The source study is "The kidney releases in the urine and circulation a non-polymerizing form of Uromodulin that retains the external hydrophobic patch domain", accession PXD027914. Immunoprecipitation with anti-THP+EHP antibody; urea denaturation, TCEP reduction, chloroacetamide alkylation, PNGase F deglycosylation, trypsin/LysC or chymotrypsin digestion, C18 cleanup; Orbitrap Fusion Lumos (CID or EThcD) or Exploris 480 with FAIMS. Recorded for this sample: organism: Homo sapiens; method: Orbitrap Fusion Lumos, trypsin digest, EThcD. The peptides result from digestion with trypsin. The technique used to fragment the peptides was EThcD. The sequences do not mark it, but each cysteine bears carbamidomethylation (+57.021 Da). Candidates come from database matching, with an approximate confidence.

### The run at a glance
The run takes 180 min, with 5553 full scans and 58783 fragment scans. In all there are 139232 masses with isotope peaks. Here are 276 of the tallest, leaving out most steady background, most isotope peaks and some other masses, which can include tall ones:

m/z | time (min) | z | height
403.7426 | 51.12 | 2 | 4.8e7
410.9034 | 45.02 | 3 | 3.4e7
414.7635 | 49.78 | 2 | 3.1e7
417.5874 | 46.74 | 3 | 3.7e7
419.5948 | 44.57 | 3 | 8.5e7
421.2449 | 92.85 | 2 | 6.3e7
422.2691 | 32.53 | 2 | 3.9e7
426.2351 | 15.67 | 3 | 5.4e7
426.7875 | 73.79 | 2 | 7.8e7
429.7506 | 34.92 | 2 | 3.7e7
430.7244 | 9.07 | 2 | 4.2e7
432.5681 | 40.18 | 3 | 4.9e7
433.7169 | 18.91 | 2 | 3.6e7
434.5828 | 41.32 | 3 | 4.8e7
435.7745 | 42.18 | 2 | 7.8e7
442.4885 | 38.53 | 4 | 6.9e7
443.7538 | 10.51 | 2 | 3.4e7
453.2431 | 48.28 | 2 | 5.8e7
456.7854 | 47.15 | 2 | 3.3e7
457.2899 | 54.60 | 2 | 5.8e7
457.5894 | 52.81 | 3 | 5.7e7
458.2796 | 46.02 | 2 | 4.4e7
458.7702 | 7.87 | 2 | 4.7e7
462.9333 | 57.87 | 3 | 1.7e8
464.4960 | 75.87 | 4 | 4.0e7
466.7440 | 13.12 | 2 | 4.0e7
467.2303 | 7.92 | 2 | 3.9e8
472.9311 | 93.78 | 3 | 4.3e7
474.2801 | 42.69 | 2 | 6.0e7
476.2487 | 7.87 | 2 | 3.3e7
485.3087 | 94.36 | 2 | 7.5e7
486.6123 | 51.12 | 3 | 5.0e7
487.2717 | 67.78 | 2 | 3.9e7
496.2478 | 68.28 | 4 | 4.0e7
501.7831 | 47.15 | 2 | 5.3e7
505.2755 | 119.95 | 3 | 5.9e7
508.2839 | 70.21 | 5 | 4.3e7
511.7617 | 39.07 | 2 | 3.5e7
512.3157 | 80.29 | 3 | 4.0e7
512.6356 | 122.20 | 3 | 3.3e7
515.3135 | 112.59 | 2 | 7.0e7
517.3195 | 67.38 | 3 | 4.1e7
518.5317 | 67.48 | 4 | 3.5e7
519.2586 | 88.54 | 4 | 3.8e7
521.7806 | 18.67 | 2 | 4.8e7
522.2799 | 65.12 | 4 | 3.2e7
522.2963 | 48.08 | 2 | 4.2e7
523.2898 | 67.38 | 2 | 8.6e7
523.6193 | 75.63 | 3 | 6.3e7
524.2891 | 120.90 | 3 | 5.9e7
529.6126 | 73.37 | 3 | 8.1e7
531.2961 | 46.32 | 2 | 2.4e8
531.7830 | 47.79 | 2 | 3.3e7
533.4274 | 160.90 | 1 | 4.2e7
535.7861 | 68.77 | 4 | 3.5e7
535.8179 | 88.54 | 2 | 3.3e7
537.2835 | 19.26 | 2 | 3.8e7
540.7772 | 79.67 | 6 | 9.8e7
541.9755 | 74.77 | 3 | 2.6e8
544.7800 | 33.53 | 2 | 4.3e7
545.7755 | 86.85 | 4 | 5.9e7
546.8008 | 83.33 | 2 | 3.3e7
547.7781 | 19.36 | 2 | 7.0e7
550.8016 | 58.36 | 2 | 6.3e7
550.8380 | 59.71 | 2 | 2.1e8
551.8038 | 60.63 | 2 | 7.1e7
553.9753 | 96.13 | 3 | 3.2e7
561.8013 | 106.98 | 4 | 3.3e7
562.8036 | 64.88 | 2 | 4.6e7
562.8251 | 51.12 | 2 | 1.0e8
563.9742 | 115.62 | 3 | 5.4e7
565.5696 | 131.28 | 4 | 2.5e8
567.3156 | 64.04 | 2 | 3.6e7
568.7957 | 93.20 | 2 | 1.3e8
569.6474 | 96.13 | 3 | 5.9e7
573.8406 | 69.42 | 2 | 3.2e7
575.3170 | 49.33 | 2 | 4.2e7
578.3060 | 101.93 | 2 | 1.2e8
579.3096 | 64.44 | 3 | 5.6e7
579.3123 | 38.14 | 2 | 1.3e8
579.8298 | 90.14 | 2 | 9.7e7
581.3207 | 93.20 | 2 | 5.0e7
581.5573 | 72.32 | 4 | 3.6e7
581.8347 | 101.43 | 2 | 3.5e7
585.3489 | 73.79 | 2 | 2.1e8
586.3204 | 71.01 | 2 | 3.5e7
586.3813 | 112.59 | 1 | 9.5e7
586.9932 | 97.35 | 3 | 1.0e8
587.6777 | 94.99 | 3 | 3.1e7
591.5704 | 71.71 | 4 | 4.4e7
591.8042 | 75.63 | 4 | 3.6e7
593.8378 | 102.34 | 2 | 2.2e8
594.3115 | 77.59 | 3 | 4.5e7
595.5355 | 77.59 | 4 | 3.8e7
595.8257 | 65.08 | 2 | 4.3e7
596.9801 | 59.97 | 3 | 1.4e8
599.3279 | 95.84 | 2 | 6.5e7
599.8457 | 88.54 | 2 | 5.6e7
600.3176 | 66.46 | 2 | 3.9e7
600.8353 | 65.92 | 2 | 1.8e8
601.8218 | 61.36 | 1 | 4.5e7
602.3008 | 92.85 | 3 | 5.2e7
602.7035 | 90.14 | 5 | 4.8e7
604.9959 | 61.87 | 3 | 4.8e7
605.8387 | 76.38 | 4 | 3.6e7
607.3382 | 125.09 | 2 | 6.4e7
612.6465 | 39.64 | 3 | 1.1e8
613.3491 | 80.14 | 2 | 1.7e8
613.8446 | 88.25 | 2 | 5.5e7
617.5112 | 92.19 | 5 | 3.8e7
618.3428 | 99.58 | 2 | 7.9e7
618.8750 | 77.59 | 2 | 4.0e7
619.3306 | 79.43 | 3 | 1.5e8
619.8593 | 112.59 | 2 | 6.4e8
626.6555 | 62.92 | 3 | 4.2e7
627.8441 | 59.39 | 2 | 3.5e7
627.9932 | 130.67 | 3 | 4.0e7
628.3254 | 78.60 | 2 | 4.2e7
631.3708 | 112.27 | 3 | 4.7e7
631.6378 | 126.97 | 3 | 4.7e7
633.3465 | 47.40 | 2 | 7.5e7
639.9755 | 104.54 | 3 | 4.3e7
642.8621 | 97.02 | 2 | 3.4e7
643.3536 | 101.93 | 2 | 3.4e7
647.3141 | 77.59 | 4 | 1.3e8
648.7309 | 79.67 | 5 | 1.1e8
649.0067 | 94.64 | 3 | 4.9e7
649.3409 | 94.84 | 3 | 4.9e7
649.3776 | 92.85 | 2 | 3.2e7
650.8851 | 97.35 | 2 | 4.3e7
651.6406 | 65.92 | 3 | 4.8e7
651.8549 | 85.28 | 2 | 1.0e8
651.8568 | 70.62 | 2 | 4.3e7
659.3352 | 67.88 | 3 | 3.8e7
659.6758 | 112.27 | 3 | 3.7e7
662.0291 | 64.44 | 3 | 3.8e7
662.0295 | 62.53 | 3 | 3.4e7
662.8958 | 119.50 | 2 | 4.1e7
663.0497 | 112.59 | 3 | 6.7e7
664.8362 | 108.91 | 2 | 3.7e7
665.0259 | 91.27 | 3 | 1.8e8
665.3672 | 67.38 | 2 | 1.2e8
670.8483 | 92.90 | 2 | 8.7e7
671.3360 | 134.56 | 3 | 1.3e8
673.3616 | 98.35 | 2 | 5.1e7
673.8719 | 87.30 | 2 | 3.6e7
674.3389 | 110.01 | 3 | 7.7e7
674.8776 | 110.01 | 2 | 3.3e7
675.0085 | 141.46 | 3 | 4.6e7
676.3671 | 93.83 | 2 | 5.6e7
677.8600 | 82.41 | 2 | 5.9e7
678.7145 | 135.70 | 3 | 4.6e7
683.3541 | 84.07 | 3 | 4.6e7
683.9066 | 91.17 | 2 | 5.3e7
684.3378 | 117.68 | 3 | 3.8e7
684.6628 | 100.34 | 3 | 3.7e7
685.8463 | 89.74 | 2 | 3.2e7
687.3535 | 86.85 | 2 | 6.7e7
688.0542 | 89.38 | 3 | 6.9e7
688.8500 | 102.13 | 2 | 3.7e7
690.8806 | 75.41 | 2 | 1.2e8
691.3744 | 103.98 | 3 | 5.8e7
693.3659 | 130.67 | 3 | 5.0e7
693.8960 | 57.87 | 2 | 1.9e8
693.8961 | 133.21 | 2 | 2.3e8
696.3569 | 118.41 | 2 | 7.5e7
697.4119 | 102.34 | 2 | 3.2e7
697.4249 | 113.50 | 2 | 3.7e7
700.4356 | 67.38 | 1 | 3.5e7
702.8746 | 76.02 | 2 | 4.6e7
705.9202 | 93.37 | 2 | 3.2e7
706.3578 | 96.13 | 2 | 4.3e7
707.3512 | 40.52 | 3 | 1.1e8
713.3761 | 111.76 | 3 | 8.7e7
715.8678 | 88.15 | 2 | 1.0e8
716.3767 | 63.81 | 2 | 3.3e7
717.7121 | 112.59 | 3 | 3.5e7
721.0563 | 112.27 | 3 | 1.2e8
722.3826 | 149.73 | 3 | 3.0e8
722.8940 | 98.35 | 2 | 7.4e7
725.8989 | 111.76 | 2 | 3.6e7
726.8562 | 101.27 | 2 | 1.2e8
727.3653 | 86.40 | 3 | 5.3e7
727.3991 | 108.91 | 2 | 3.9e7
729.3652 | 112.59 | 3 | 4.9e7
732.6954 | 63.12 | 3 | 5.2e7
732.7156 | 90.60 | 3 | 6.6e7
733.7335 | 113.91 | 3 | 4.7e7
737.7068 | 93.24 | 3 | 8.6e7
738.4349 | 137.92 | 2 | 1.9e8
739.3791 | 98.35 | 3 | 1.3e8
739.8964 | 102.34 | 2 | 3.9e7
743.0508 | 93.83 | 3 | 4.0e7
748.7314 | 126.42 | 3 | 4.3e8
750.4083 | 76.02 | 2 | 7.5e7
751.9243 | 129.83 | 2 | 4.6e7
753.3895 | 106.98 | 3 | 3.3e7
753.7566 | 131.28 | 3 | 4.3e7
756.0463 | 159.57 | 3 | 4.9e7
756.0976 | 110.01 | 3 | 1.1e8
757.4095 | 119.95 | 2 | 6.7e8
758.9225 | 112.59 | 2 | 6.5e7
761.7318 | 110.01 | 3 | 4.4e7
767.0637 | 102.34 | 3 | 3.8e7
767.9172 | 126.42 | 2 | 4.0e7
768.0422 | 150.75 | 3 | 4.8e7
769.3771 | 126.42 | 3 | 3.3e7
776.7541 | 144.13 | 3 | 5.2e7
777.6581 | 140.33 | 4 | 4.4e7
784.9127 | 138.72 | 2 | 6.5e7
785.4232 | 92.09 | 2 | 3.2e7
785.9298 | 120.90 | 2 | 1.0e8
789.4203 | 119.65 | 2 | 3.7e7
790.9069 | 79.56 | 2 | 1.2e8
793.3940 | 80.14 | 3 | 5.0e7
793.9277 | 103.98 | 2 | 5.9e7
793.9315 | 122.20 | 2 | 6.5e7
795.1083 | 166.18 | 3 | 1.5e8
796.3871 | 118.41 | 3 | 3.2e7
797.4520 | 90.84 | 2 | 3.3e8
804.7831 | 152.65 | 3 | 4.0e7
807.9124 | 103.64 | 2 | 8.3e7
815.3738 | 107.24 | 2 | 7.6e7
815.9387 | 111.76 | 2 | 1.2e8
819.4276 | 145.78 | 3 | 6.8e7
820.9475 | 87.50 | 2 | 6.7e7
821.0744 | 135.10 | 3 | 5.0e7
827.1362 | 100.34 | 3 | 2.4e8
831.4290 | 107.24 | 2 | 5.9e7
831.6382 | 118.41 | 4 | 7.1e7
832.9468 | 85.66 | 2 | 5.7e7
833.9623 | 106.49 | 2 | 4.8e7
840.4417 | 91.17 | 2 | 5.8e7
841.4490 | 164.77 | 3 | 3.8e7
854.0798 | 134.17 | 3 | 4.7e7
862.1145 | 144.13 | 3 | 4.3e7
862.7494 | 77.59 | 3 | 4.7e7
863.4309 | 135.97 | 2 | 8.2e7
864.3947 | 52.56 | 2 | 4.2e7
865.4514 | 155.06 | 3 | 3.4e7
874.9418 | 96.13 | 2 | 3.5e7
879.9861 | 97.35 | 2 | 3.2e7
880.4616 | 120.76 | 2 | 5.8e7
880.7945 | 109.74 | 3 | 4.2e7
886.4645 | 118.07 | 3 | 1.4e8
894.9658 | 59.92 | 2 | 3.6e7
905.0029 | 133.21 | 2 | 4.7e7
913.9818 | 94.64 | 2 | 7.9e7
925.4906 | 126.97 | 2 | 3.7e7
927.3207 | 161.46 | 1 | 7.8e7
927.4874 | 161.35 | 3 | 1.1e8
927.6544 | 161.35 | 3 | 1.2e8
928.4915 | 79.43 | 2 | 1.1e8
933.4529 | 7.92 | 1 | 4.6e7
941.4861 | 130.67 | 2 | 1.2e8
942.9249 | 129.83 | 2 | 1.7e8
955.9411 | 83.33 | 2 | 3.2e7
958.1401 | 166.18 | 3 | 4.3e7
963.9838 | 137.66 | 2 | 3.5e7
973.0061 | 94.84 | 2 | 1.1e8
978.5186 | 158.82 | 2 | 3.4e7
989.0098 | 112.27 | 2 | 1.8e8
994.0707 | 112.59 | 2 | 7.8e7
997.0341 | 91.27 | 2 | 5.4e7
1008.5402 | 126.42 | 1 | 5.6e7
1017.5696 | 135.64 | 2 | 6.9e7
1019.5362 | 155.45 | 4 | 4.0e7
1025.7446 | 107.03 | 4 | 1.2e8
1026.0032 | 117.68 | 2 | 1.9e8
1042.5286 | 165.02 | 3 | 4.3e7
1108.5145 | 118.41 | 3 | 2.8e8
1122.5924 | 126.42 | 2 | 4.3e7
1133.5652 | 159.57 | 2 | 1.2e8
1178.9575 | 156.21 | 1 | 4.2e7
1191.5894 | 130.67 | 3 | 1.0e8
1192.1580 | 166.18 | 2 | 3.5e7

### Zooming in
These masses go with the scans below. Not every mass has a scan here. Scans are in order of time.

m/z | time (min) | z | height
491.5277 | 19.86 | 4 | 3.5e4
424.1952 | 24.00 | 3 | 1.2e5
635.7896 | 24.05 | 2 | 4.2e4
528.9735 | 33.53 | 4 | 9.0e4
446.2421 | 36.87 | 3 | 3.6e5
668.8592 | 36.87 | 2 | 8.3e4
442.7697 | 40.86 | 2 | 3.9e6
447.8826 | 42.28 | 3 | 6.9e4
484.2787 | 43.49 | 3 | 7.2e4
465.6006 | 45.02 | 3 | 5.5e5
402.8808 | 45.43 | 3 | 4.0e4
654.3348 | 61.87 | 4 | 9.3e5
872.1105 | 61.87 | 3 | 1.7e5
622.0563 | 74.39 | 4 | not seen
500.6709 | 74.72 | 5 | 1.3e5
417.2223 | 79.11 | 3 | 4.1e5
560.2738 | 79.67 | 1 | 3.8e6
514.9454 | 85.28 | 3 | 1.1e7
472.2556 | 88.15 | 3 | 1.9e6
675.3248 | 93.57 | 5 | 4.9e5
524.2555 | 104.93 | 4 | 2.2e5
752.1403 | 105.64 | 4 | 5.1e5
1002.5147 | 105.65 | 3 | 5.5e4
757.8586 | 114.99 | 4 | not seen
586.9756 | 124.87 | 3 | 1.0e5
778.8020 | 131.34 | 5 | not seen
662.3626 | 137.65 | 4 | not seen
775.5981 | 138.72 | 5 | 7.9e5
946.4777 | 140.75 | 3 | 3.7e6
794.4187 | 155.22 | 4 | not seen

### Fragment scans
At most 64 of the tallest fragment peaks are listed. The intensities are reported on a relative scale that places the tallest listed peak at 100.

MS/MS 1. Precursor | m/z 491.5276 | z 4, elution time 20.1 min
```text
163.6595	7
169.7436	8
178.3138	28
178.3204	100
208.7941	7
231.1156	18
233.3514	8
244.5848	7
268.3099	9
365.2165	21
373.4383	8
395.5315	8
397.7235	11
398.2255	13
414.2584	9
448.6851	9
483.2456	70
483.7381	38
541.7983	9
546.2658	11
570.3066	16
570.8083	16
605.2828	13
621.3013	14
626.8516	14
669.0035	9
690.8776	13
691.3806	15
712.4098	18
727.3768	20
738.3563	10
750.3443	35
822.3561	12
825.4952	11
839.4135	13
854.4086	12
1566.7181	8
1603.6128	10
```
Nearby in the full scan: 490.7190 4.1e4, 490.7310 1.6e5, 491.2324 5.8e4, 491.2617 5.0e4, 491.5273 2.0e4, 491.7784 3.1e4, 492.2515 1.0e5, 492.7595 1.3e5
Proposed peptide: AHTLTHGHPLGLQKPLDK
Reliability: possible
Matched peaks: 541.7983 c10²⁺, 570.3066 c11²⁺, 570.8083 c11²⁺ 13C, 626.8516 c12²⁺, 690.8776 c13²⁺, 691.3806 c13²⁺ 13C, 712.4098 z6, 825.4952 z7

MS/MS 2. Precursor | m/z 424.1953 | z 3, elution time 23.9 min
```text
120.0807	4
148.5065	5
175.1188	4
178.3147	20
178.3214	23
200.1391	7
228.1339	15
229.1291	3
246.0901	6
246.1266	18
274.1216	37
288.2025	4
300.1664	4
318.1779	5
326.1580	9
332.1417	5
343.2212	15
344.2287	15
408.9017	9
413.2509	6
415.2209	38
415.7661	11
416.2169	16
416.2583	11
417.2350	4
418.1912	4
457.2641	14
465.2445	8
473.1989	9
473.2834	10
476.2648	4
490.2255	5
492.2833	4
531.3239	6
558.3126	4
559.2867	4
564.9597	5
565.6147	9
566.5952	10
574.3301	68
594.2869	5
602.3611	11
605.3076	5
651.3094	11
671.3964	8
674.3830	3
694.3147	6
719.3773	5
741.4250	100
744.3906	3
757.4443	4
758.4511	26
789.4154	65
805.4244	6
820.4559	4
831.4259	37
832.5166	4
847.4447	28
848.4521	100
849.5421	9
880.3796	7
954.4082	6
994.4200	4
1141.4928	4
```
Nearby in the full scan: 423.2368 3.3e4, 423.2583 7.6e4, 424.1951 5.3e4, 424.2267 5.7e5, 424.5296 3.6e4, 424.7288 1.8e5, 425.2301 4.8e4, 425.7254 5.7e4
Proposed peptide: KGDDGFGEGNFK
Reliability: probable
Matched peaks: 120.0807 imm(F), 318.1779 c3, 326.1580 y6²⁺, 418.1912 precursor-H2O³⁺, 465.2445 y4, 473.1989 b5, 490.2255 c5, 594.2869 y5, 651.3094 y6, 694.3147 c7, 880.3796 c9, 954.4082 z9, 994.4200 c10, 1141.4928 c11

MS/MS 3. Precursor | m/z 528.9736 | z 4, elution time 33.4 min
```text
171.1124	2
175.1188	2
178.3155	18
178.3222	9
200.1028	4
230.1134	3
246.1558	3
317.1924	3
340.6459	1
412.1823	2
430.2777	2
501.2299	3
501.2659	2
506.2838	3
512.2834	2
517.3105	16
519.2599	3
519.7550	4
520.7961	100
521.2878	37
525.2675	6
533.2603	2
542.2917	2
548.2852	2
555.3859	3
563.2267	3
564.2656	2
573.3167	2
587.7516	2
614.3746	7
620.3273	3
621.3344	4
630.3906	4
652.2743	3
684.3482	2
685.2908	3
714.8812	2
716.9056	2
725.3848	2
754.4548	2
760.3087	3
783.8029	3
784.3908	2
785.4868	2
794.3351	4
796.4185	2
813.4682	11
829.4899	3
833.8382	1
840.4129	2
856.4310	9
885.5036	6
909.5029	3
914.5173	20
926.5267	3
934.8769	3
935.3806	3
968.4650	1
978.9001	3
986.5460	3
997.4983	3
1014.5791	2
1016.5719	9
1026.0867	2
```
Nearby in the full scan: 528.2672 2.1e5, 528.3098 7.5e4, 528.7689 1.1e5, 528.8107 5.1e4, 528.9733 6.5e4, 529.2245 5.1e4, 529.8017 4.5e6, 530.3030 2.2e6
Proposed peptide: TGCLVDVHCDETDDPHSR
Reliability: probable
Matched peaks: 175.1188 y1, 548.2852 c5, 587.7516 c10²⁺, 652.2743 c11²⁺, 760.3087 c13²⁺, 783.8029 z13²⁺, 934.8769 c16²⁺, 935.3806 c16²⁺ 13C
Likely co-fragmented peptide: QTQALSLAAR, 2+, precursor 529.80. Ions: 230.1134 b2, 246.1558 y2, 317.1924 y3, 430.2777 y4, 517.3105 y5, 542.2917 b5, 630.3906 y6, 829.4899 y8

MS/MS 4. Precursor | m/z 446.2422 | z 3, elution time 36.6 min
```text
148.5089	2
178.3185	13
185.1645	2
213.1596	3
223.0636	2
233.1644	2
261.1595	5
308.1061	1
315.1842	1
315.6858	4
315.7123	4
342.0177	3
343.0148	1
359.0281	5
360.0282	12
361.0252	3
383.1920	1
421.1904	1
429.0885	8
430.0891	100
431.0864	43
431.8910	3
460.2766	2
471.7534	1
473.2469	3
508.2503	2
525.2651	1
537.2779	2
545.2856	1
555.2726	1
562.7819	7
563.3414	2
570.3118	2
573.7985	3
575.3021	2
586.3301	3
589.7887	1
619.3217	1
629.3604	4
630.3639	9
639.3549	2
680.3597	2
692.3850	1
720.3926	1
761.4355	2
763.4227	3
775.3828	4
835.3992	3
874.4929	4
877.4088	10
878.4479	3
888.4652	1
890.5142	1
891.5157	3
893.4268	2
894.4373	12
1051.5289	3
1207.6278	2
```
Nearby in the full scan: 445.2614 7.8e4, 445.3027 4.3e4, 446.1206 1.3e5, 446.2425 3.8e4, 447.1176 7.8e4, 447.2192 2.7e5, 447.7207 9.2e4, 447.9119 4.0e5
Proposed peptide: VLETDAELYRK
Reliability: probable
Matched peaks: 185.1645 a2, 213.1596 b2, 460.2766 c4, 562.7819 y9²⁺, 563.3414 z4, 575.3021 c5, 619.3217 y10²⁺, 692.3850 z5, 761.4355 y6-H2O, 763.4227 z6, 775.3828 c7, 878.4479 z7, 888.4652 c8, 1051.5289 c9, 1207.6278 c10

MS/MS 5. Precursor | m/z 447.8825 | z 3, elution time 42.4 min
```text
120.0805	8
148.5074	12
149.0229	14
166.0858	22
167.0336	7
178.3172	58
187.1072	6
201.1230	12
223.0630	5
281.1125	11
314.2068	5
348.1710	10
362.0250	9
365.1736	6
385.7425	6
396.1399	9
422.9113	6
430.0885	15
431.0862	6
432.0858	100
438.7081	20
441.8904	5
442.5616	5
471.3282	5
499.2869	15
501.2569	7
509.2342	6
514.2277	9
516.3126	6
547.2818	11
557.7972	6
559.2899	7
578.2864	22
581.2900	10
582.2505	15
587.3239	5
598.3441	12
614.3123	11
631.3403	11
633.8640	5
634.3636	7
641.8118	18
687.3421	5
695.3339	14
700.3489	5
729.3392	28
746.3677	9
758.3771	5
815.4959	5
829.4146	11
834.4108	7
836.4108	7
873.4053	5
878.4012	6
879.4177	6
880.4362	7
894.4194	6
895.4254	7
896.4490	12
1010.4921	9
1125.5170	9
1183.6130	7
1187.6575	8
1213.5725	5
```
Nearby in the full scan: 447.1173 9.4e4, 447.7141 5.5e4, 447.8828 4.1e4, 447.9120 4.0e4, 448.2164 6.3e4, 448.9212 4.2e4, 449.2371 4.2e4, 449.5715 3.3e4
Proposed peptide: FSFDAAKPEDSK
Reliability: probable
Matched peaks: 120.0805 imm(F), 166.0858 y3-H2O²⁺, 514.2277 c4, 687.3421 z6, 758.3771 z7, 829.4146 z8, 880.4362 c8-H, 1010.4921 c9, 1125.5170 c10

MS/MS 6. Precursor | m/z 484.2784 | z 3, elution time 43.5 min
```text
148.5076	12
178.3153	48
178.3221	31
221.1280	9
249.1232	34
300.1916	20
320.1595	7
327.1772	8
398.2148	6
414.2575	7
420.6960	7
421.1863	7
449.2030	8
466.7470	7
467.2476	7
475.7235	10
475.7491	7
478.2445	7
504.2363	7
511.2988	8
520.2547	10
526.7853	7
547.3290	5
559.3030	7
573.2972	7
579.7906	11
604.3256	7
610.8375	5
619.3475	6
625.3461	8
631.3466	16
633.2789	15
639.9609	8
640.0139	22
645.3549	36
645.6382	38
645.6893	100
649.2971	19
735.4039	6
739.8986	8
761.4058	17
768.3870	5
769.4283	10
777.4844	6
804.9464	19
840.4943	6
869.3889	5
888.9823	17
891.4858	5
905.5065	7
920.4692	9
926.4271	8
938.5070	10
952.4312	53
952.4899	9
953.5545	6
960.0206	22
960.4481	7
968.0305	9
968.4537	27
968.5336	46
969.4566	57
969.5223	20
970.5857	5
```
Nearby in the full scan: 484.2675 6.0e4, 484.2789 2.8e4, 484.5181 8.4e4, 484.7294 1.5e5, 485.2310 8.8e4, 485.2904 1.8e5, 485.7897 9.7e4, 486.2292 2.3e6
Proposed peptide: LTALMAVHDKVPR
Reliability: probable
Matched peaks: 526.7853 y9²⁺, 547.3290 c5, 610.8375 z11²⁺, 735.4039 z6, 905.5065 z8, 952.4899 b9, 969.5223 c9
Likely co-fragmented peptide: TFAEVMDR, 2+, precursor 484.73. Ions: 249.1232 b2, 320.1595 b3, 421.1863 y3, 449.2030 b4, 520.2547 y4, 649.2971 y5

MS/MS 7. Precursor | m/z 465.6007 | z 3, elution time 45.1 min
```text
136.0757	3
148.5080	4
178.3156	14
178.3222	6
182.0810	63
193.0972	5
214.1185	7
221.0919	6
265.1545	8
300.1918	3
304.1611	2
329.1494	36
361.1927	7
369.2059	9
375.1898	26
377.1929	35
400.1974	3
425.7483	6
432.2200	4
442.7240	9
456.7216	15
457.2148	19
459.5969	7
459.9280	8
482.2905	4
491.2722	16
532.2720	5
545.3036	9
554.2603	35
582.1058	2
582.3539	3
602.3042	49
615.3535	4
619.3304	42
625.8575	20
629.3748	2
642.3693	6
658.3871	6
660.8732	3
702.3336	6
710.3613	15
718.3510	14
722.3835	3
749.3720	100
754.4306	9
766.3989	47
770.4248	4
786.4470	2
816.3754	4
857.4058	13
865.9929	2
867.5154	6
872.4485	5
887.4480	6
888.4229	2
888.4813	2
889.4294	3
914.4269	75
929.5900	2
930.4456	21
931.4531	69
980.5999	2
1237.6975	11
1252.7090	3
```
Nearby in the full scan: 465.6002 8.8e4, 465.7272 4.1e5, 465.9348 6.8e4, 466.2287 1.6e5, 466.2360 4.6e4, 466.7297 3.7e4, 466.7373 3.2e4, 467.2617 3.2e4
Proposed peptide: QRPNIQLLEQR
Reliability: probable
Matched peaks: 369.2059 b6²⁺, 425.7483 b7²⁺, 432.2200 y3, 459.5969 precursor-H2O³⁺, 459.9280 precursor-NH3³⁺, 482.2905 b8²⁺, 545.3036 y4, 625.8575 z10²⁺, 642.3693 z5, 658.3871 y5, 754.4306 c6, 770.4248 z6, 786.4470 y6, 867.5154 c7, 980.5999 c8, 1237.6975 c10

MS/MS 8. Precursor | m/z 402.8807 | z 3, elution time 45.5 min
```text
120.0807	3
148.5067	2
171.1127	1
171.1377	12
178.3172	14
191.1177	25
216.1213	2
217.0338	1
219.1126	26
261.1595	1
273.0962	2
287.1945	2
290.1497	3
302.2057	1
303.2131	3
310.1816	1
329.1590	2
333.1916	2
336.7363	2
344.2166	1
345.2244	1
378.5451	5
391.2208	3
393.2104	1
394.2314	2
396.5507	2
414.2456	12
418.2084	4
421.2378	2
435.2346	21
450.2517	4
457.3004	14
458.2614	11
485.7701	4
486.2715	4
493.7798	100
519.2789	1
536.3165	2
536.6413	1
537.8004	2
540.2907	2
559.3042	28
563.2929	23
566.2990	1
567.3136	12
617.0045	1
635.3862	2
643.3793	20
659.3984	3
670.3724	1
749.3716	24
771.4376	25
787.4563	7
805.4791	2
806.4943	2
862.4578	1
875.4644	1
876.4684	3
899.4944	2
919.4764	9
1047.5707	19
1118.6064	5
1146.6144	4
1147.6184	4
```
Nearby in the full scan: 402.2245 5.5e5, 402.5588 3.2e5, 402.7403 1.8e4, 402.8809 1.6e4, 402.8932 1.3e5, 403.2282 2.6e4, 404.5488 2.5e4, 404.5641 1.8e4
Proposed peptide: no peptide assigned

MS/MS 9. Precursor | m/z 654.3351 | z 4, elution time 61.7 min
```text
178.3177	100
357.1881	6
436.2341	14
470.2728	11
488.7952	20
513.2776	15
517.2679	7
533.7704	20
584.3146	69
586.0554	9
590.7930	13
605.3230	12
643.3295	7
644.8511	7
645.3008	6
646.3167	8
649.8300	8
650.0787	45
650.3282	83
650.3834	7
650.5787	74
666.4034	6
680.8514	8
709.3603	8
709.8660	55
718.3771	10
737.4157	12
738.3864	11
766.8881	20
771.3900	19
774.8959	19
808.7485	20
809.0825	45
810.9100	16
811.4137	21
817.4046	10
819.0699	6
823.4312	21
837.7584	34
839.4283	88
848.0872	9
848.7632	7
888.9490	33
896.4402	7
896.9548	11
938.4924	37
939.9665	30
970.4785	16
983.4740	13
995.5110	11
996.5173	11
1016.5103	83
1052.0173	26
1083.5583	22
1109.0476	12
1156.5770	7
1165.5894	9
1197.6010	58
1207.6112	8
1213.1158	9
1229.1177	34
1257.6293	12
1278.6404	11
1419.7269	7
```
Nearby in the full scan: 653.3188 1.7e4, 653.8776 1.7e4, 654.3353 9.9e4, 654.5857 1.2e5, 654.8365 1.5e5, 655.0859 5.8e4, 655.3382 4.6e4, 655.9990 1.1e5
Proposed peptide: SSLAHAGPTMLNQPPTGNSSHLLQR
Reliability: confident
Matched peaks: 436.2341 y12³⁺, 513.2776 c5, 533.7704 b11²⁺, 584.3146 c6, 590.7930 b12²⁺, 605.3230 y11²⁺, 649.8300 precursor-H2O⁴⁺, 650.0787 precursor-NH3⁴⁺, 650.3282 precursor-NH3⁴⁺ 13C, 650.3834 z5, 650.5787 precursor-NH3⁴⁺ 13C2, 666.4034 y5, 709.3603 y13-NH3²⁺, 709.8660 z13²⁺, 737.4157 z6, 738.3864 c8, 766.8881 z14²⁺, 771.3900 b23³⁺, 774.8959 y14²⁺, 808.7485 z23³⁺, 809.0825 z23³⁺ 13C, 810.9100 c16²⁺, 811.4137 c16²⁺ 13C, 823.4312 z15²⁺, 837.7584 z24³⁺, 839.4283 c9, 888.9490 z16²⁺, 896.4402 c18²⁺, 896.9548 y16²⁺, 938.4924 z8, 939.9665 c19²⁺, 970.4785 c10, 983.4740 c20²⁺, 995.5110 z9, 996.5173 z9+H, 1016.5103 z19²⁺, 1083.5583 c11, 1156.5770 b23²⁺, 1197.6010 c12, 1229.1177 c24²⁺, 1419.7269 z13+H

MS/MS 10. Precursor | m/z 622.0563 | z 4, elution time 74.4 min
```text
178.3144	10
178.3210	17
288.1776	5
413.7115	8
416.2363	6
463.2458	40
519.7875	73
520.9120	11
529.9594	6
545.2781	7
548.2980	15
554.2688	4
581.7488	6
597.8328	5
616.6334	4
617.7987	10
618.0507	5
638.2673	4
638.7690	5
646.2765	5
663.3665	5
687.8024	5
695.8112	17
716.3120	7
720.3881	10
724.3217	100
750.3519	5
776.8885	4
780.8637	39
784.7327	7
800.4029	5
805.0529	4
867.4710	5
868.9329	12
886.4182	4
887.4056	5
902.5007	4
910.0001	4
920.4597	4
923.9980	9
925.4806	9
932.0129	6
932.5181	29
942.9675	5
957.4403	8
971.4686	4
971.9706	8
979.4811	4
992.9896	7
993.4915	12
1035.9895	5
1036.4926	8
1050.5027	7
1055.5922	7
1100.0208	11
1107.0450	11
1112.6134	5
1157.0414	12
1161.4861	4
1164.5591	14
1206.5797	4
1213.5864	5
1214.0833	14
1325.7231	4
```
Proposed peptide: RNQELGGAVLGVNNCHFTDLDR
Reliability: confident
Matched peaks: 288.1776 c2, 413.7115 b8²⁺, 416.2363 c3, 463.2458 b9²⁺, 519.7875 b10²⁺, 520.9120 y13³⁺, 545.2781 c4, 548.2980 b11²⁺, 597.8328 b12²⁺, 617.7987 precursor-NH3⁴⁺, 618.0507 precursor-NH3⁴⁺ 13C, 638.2673 z10²⁺, 638.7690 z10²⁺ 13C, 646.2765 y10²⁺, 663.3665 c13²⁺, 687.8024 z11²⁺, 695.8112 y11²⁺, 716.3120 z12²⁺, 720.3881 c14²⁺, 724.3217 y12²⁺, 750.3519 z6, 780.8637 y13²⁺, 800.4029 c15²⁺, 868.9329 c16²⁺, 886.4182 z16²⁺, 887.4056 z7, 925.4806 b9, 971.4686 z18²⁺, 971.9706 z18²⁺ 13C, 979.4811 y18²⁺, 992.9896 c18²⁺, 993.4915 c18²⁺ 13C, 1035.9895 z19²⁺, 1036.4926 z19²⁺ 13C, 1050.5027 c19²⁺, 1055.5922 c10, 1100.0208 z20²⁺, 1107.0450 c20²⁺, 1112.6134 c11, 1157.0414 z21²⁺, 1161.4861 z9, 1164.5591 c21²⁺, 1325.7231 c13

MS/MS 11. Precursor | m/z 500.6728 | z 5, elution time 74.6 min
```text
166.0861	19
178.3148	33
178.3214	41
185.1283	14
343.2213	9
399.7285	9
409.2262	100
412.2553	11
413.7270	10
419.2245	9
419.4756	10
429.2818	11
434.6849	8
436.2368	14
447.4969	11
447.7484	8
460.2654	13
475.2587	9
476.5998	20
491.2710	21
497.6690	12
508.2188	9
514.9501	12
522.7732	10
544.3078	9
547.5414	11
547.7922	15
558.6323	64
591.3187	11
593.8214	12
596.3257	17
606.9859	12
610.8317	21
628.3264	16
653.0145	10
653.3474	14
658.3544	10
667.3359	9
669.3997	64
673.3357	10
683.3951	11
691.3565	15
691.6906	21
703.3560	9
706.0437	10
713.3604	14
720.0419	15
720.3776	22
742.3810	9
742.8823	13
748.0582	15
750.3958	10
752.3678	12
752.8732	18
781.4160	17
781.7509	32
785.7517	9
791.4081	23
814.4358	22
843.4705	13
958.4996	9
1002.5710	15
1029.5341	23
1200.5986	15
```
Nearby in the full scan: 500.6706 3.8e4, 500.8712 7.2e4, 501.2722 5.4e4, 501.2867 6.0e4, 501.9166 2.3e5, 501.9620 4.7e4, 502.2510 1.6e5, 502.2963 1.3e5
Proposed peptide: AGLAVDWIDANGRPQHVKPDALR
Reliability: probable
Matched peaks: 343.2213 z3, 412.2553 b5, 429.2818 c5, 460.2654 z8²⁺, 491.2710 z13³⁺, 514.9501 z14³⁺, 544.3078 c6, 558.6323 y15³⁺, 596.3257 y16³⁺, 653.0145 z17³⁺, 653.3474 z17³⁺ 13C, 658.3544 y17³⁺, 683.3951 z6, 691.3565 z18³⁺, 691.6906 z18³⁺ 13C, 713.3604 b7, 720.0419 c20³⁺, 720.3776 c20³⁺ 13C, 748.0582 z20³⁺, 781.4160 c22³⁺, 781.7509 c22³⁺ 13C, 785.7517 z21³⁺, 791.4081 c15²⁺, 843.4705 c8, 958.4996 c9, 1029.5341 c10, 1200.5986 c12

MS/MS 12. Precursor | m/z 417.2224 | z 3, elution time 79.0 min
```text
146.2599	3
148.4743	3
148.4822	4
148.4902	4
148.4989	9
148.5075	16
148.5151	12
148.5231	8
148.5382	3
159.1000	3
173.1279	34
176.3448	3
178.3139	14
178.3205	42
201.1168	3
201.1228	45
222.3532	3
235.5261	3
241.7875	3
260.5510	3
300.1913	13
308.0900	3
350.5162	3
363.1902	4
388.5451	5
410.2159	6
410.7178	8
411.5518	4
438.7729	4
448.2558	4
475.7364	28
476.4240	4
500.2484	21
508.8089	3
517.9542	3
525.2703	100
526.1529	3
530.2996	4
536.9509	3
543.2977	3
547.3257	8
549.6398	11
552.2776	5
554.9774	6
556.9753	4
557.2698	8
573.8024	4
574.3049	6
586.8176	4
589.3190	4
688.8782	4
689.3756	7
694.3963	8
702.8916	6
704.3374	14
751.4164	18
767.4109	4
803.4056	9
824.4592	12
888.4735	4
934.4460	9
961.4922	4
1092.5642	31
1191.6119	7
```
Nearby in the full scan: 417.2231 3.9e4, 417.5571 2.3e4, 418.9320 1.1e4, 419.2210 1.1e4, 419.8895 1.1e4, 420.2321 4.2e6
Proposed peptide: SLVMVFGHGFR
Reliability: confident
Matched peaks: 159.1000 z1, 173.1279 a2, 201.1228 b2, 300.1913 b3, 350.5162 y9³⁺, 363.1902 z3, 410.2159 y7²⁺, 448.2558 c4, 475.7364 y8²⁺, 500.2484 z4, 525.2703 y9²⁺, 530.2996 b5, 547.3257 c5, 557.2698 z5, 573.8024 z10²⁺, 574.3049 z10²⁺ 13C, 694.3963 c6, 704.3374 z6, 751.4164 c7, 803.4056 z7, 888.4735 c8, 934.4460 z8, 1092.5642 c10

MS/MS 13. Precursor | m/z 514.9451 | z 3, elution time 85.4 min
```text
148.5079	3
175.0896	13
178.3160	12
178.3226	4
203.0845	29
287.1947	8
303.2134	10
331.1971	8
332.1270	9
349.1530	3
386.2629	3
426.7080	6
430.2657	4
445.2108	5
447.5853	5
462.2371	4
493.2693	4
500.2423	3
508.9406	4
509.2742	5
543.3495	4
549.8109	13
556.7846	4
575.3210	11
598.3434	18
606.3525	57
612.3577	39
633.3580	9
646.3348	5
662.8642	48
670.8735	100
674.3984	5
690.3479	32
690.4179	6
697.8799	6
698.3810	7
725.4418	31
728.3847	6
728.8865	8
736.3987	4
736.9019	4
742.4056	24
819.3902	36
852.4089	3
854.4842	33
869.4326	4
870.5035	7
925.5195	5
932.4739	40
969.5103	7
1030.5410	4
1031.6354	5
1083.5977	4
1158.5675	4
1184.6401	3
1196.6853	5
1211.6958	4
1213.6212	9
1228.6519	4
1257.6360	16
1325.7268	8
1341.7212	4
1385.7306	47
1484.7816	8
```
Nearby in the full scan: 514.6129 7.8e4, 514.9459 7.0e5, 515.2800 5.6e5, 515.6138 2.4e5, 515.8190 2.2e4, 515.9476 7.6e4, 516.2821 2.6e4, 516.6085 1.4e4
Proposed peptide: AMEIIDELEPVKR
Reliability: confident
Matched peaks: 175.0896 a2, 203.0845 b2, 287.1947 z2, 303.2134 y2, 332.1270 b3, 349.1530 c3, 386.2629 z3, 445.2108 b4, 447.5853 y11³⁺, 462.2371 c4, 493.2693 y8²⁺, 508.9406 precursor-H2O³⁺, 509.2742 precursor-H2O³⁺ 13C, 549.8109 y9²⁺, 575.3210 c5, 598.3434 z10²⁺, 606.3525 y10²⁺, 612.3577 z5, 662.8642 z11²⁺, 670.8735 y11²⁺, 690.3479 c6, 725.4418 z6, 728.3847 z12²⁺, 728.8865 z12²⁺ 13C, 736.3987 y12²⁺, 736.9019 y12²⁺ 13C, 819.3902 c7, 854.4842 z7, 870.5035 y7, 932.4739 c8, 969.5103 z8, 1083.5977 z9+H, 1158.5675 c10, 1196.6853 z10+H, 1211.6958 y10, 1257.6360 c11, 1325.7268 z11+H, 1385.7306 c12
Likely co-fragmented peptide: TPAPEGAEVFIVSPK, 3+, precursor 514.61. Ions: 331.1971 y3, 430.2657 y4, 543.3495 y5, 690.4179 y6, 852.4089 b9

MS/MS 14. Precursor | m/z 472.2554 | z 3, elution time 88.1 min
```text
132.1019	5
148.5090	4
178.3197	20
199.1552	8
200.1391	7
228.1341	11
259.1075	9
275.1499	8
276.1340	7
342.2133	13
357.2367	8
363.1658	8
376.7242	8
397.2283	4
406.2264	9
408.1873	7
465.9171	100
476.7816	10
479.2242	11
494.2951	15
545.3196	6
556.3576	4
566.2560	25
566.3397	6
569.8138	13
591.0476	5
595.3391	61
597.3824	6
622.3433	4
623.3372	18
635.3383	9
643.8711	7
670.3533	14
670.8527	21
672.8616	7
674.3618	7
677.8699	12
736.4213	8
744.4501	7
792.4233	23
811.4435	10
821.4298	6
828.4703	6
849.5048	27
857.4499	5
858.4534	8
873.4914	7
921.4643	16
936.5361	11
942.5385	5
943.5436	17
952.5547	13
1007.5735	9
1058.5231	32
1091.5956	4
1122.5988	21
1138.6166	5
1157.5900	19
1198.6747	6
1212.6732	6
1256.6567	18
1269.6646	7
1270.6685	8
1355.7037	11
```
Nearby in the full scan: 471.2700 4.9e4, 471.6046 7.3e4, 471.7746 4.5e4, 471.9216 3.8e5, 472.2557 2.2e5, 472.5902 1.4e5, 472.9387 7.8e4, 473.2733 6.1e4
Proposed peptide: no peptide assigned

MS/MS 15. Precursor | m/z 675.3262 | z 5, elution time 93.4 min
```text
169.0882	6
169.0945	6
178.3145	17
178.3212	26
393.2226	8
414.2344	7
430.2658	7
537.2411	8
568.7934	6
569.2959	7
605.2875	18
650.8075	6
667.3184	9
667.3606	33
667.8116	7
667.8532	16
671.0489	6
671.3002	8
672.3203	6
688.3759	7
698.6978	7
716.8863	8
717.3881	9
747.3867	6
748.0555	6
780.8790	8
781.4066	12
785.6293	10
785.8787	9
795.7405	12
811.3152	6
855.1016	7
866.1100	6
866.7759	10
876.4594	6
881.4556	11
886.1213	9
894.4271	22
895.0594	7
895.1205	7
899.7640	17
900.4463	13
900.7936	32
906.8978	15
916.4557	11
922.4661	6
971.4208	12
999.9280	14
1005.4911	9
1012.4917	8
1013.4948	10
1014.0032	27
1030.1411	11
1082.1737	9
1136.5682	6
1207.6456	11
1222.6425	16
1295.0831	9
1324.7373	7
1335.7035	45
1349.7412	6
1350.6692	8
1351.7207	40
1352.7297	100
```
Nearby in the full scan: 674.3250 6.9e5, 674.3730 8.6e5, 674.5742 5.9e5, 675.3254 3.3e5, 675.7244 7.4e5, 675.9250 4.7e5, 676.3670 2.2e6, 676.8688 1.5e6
Proposed peptide: AYGNGGCNHWFAPYTVEGDKLSFGPVGSTRK
Reliability: probable
Matched peaks: 393.2226 z8²⁺, 537.2411 c6, 688.3759 z13²⁺, 716.8863 z14²⁺, 717.3881 z14²⁺ 13C, 747.3867 z21³⁺, 781.4066 z15²⁺, 811.3152 c8, 855.1016 z23³⁺, 906.8978 c16²⁺, 971.4208 c17²⁺, 999.9280 c18²⁺, 1295.0831 c23²⁺

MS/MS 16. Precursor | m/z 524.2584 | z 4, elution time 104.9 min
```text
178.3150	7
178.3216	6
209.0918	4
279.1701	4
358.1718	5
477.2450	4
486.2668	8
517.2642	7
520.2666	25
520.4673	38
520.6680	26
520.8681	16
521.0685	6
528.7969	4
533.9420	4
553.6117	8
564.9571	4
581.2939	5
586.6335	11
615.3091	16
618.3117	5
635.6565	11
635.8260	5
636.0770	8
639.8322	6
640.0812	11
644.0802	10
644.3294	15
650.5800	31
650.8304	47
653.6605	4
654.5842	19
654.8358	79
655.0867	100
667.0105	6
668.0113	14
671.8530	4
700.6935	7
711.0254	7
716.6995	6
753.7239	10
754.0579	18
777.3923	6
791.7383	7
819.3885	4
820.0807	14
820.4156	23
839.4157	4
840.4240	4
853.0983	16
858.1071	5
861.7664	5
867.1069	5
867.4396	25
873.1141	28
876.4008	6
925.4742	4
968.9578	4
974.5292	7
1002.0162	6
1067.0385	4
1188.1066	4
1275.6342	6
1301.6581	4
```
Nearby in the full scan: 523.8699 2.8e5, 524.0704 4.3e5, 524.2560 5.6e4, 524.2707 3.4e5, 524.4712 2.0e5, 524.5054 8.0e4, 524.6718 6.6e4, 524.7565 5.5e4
Proposed peptide: VLDHMFLDGLEDAYDKGR
Reliability: unlikely
Next best: VIDHMFLDGLEDAYDKGR, unlikely
Matched peaks (first sequence): 644.3294 c11²⁺, 876.4008 c15²⁺, 968.9578 c17²⁺

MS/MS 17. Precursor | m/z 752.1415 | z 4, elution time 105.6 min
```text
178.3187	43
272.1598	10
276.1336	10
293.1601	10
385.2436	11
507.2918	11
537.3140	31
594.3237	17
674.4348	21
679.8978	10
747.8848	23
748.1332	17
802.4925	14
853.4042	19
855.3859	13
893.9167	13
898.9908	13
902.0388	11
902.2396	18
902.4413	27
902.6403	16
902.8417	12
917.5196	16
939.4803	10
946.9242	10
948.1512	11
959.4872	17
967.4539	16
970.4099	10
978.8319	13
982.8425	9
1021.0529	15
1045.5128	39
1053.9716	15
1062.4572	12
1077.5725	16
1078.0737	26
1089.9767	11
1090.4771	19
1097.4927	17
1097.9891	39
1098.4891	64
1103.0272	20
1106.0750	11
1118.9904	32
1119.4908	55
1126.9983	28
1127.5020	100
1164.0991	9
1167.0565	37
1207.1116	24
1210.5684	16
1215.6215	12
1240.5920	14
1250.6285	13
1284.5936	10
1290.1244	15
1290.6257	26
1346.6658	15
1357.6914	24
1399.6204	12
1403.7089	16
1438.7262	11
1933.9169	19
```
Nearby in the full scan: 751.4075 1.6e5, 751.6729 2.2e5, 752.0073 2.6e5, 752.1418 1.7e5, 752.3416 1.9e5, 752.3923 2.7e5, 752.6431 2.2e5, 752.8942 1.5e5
Proposed peptide: FQTLSSDGNAATDVSHATIRDQFVLLAK
Reliability: confident
Matched peaks: 276.1336 b2, 293.1601 c2, 507.2918 c4, 537.3140 z9²⁺, 594.3237 c5, 674.4348 z6, 679.8978 z12²⁺, 747.8848 precursor-NH3⁴⁺, 748.1332 precursor-NH3⁴⁺ 13C, 802.4925 z7, 853.4042 c8, 898.9908 z16²⁺, 917.5196 z8, 948.1512 z27³⁺, 959.4872 c27³⁺, 967.4539 c9, 1045.5128 c20²⁺, 1077.5725 z20²⁺, 1078.0737 z20²⁺ 13C, 1103.0272 c21²⁺, 1106.0750 z21²⁺, 1167.0565 c22²⁺, 1207.1116 z23²⁺, 1210.5684 c12, 1240.5920 c23²⁺, 1250.6285 z24²⁺, 1290.1244 c24²⁺, 1290.6257 c24²⁺ 13C, 1346.6658 c25²⁺, 1357.6914 z26²⁺, 1438.7262 c27²⁺, 1933.9169 c19

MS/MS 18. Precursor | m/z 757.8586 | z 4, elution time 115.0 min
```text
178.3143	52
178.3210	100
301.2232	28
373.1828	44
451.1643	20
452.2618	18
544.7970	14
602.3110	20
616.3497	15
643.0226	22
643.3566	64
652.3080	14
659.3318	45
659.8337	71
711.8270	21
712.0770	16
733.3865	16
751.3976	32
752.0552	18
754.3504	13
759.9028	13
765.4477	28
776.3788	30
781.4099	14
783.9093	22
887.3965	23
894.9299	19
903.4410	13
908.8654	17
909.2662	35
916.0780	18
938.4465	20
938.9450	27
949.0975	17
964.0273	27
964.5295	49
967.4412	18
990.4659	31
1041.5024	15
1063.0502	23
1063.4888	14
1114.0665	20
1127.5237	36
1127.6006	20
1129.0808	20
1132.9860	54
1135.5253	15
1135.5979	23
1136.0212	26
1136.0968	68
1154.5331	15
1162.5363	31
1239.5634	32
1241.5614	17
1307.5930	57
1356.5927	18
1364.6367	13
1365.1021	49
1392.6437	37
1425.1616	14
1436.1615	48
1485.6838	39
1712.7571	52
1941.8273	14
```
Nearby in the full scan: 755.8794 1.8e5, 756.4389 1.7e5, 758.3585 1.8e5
Proposed peptide: IAVSPMCQYSSDDGLANDWHLVHLGSR
Reliability: confident
Matched peaks: 301.2232 c3, 544.7970 z9²⁺, 602.3110 z10²⁺, 616.3497 c6, 659.3318 z11²⁺, 659.8337 z11²⁺ 13C, 711.8270 y25⁴⁺, 712.0770 y25⁴⁺ 13C, 751.3976 z13²⁺, 765.4477 z7, 776.3788 c7, 894.9299 z16²⁺, 938.4465 z17²⁺, 938.9450 z17²⁺ 13C, 1063.4888 z19²⁺, 1127.5237 z20²⁺, 1132.9860 c20²⁺, 1135.5253 y20²⁺, 1136.0212 y20²⁺ 13C, 1154.5331 c10, 1241.5614 c11, 1307.5930 c23²⁺, 1356.5927 c12, 1365.1021 z24²⁺, 1392.6437 c25²⁺, 1436.1615 c26²⁺, 1712.7571 c16, 1941.8273 c18

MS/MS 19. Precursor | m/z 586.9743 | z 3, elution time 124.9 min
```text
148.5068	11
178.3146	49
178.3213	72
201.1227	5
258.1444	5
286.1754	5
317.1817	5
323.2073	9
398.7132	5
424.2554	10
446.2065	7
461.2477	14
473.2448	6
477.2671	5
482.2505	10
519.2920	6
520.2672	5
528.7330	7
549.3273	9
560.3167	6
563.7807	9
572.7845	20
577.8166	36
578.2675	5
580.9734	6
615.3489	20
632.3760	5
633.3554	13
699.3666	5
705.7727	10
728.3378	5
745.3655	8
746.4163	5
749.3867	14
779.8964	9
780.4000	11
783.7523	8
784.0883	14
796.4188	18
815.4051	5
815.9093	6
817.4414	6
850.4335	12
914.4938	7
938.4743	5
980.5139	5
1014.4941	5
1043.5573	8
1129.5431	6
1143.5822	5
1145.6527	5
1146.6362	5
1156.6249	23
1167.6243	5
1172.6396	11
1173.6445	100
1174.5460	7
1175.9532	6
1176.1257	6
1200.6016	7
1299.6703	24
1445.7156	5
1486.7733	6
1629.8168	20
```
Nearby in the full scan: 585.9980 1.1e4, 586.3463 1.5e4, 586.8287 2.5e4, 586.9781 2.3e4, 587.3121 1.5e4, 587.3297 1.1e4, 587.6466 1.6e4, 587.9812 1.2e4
Proposed peptide: ISPFGLNSFYGVSVSGK
Reliability: confident
Matched peaks: 201.1227 b2, 286.1754 int VSV, 317.1817 y7²⁺, 398.7132 y8²⁺, 461.2477 z5, 477.2671 y5, 519.2920 c5, 520.2672 y15³⁺, 560.3167 z6, 563.7807 y11-H2O²⁺, 572.7845 y11²⁺, 580.9734 precursor-H2O³⁺, 615.3489 b6, 632.3760 c6, 633.3554 y7, 746.4163 c7, 779.8964 y15²⁺, 780.4000 z8, 796.4188 y8, 815.4051 z16²⁺, 815.9093 z16²⁺ 13C, 980.5139 c9, 1014.4941 z10, 1129.5431 z11+H, 1143.5822 c10, 1200.6016 c11, 1299.6703 c12, 1445.7156 z14, 1629.8168 c16

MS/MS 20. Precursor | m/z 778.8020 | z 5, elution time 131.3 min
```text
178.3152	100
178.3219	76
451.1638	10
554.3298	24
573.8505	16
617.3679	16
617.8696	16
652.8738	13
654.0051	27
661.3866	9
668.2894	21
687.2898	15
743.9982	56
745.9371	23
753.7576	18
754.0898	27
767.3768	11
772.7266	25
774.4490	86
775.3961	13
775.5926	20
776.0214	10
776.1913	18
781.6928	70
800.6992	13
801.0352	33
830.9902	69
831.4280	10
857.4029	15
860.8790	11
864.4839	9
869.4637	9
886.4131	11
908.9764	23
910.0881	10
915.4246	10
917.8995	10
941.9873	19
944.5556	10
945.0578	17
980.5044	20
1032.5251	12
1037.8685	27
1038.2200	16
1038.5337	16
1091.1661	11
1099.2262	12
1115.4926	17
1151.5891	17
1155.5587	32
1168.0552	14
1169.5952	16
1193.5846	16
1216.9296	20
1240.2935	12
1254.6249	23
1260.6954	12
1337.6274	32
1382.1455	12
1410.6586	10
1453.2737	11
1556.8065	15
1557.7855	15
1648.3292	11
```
Proposed peptide: GTEHRDEM[+15.9949]TPEGFLSNNAGGILGGISSGQPIVAHLALK
Reliability: probable
Matched peaks: 554.3298 y17³⁺, 573.8505 y11²⁺, 617.3679 y12²⁺, 617.8696 y12²⁺ 13C, 652.8738 z13²⁺, 668.2894 b18³⁺, 687.2898 c12²⁺, 743.9982 b21³⁺, 745.9371 y15²⁺, 774.4490 y16²⁺, 775.3961 precursor-NH3⁵⁺, 775.5926 precursor-NH3⁵⁺ 13C, 781.6928 b22³⁺, 800.6992 b23³⁺, 801.0352 b23³⁺ 13C, 830.9902 y17²⁺, 857.4029 b25³⁺, 860.8790 c15²⁺, 864.4839 y27³⁺, 886.4131 b26³⁺, 915.4246 b27³⁺, 917.8995 c16²⁺, 944.5556 y20²⁺, 945.0578 y20²⁺ 13C, 1115.4926 b21²⁺, 1337.6274 c26²⁺

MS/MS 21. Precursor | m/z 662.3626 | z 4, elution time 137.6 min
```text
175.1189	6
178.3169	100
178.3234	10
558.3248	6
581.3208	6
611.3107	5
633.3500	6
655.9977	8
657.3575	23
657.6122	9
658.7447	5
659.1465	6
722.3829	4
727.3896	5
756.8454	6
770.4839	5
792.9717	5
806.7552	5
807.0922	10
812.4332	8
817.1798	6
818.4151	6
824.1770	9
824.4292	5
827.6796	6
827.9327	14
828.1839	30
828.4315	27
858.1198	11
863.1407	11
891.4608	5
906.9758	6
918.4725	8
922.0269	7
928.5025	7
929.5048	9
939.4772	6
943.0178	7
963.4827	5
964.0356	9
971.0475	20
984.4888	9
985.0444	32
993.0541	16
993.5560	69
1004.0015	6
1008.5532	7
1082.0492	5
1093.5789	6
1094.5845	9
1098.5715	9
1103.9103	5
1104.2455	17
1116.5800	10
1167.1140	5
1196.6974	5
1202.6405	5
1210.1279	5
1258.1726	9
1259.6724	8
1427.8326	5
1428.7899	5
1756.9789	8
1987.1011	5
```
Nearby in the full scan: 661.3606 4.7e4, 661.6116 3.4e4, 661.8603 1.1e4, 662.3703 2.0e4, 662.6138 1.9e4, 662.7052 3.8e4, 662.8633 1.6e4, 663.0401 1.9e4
Proposed peptide: VLAAIREELAELTRYPDGNGFALK
Reliability: probable
Matched peaks: 611.3107 z11²⁺, 633.3500 z6, 770.4839 c7, 806.7552 z22³⁺, 807.0922 z22³⁺ 13C, 818.4151 z15²⁺, 918.4725 y9, 922.0269 c16²⁺, 939.4772 z17²⁺, 1004.0015 z18²⁺, 1082.0492 z19²⁺, 1093.5789 c20²⁺, 1167.1140 c21²⁺, 1202.6405 c22²⁺

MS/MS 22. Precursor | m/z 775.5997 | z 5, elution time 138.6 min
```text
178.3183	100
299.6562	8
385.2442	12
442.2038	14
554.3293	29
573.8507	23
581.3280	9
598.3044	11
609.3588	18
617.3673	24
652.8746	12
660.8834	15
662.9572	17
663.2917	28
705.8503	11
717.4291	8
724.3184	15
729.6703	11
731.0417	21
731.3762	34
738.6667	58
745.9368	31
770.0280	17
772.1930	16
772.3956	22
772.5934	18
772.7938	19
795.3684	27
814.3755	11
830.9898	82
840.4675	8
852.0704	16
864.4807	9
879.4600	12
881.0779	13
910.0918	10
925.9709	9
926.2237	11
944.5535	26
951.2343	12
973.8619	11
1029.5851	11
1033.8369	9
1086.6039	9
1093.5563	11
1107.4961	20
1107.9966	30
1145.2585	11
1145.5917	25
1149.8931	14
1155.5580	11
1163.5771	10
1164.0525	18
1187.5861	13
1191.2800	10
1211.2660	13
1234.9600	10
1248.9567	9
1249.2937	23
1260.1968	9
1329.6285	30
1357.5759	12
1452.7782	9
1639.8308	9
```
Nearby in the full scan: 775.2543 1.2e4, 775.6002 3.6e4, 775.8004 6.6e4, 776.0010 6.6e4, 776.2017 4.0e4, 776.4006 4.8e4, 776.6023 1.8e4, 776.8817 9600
Against scan 20, this peptide measures about 16.01 Da lighter. The peaks in common include that scan's y11²⁺, y12²⁺, y15²⁺, y17²⁺, y17³⁺, y20²⁺, y27³⁺ and z13²⁺. Shifted by that mass, divided by the ion's charge: scan 20's b18³⁺ to 662.9572, b21²⁺ to 1107.4961, b21³⁺ to 738.6667, b23³⁺ to 795.3684, b25³⁺ to 852.0704.
Proposed peptide: GTEHRDEMTPEGFLSNNAGGILGGISSGQPIVAHLALK
Reliability: probable
Matched peaks: 299.6562 c5²⁺, 442.2038 c4, 554.3293 y17³⁺, 573.8507 y11²⁺, 598.3044 c5, 609.3588 z12²⁺, 617.3673 y12²⁺, 652.8746 z13²⁺, 660.8834 y13²⁺, 662.9572 b18³⁺, 663.2917 b18³⁺ 13C, 717.4291 y14²⁺, 738.6667 b21³⁺, 745.9368 y15²⁺, 772.1930 precursor-NH3⁵⁺, 772.3956 precursor-NH3⁵⁺ 13C, 772.5934 precursor-NH3⁵⁺ 13C2, 772.7938 precursor-NH3⁵⁺ 13C3, 795.3684 b23³⁺, 814.3755 b24³⁺, 830.9898 y17²⁺, 852.0704 b25³⁺, 864.4807 y27³⁺, 881.0779 b26³⁺, 910.0918 b27³⁺, 944.5535 y20²⁺, 1107.4961 b21²⁺, 1107.9966 b21²⁺ 13C, 1145.2585 z34³⁺, 1145.5917 z34³⁺ 13C, 1149.8931 c34³⁺, 1187.5861 c35³⁺, 1211.2660 c36³⁺, 1248.9567 c37³⁺, 1249.2937 c37³⁺ 13C, 1329.6285 c26²⁺, 1357.5759 c12

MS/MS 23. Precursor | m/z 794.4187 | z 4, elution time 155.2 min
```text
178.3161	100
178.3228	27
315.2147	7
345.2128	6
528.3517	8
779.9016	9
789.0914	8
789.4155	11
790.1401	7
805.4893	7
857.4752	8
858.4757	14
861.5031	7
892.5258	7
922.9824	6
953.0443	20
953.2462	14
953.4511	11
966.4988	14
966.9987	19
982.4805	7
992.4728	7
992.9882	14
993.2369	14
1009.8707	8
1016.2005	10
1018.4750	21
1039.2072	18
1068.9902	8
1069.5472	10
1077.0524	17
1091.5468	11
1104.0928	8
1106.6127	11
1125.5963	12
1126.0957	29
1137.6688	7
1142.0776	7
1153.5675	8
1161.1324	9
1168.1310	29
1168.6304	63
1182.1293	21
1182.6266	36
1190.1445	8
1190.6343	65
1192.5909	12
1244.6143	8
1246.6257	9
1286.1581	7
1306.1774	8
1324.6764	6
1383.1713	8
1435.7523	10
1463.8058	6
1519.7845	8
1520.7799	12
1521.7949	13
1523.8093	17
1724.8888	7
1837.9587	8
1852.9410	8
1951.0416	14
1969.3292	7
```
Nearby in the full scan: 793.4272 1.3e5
Proposed peptide: unknown

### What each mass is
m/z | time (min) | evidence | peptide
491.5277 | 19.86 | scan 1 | AHTLTHGHPLGLQKPLDK (uncertain)
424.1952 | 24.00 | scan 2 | KGDDGFGEGNFK
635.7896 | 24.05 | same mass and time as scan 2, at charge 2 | KGDDGFGEGNFK
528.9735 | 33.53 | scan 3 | TGCLVDVHCDETDDPHSR
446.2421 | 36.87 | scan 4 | VLETDAELYRK
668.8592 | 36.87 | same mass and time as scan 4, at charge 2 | VLETDAELYRK
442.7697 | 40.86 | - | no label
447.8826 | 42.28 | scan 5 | FSFDAAKPEDSK
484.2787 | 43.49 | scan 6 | LTALMAVHDKVPR
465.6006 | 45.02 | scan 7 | QRPNIQLLEQR
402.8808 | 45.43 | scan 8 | no label
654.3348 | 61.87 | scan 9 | SSLAHAGPTMLNQPPTGNSSHLLQR
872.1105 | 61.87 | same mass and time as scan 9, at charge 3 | SSLAHAGPTMLNQPPTGNSSHLLQR
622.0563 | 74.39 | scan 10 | RNQELGGAVLGVNNCHFTDLDR
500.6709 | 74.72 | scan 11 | AGLAVDWIDANGRPQHVKPDALR
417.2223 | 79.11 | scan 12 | SLVMVFGHGFR
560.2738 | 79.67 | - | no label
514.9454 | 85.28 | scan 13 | AMEIIDELEPVKR
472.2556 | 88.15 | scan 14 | no label
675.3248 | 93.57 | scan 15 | AYGNGGCNHWFAPYTVEGDKLSFGPVGSTRK
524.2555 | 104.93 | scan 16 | VLDHMFLDGLEDAYDKGR (only a guess)
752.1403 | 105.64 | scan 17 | FQTLSSDGNAATDVSHATIRDQFVLLAK
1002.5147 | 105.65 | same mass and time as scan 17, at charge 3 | FQTLSSDGNAATDVSHATIRDQFVLLAK
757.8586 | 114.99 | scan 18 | IAVSPMCQYSSDDGLANDWHLVHLGSR
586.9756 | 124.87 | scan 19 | ISPFGLNSFYGVSVSGK
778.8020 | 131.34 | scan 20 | GTEHRDEM[+15.9949]TPEGFLSNNAGGILGGISSGQPIVAHLALK
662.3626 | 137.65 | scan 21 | VLAAIREELAELTRYPDGNGFALK
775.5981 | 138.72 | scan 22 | GTEHRDEMTPEGFLSNNAGGILGGISSGQPIVAHLALK
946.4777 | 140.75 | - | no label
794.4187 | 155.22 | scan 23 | no label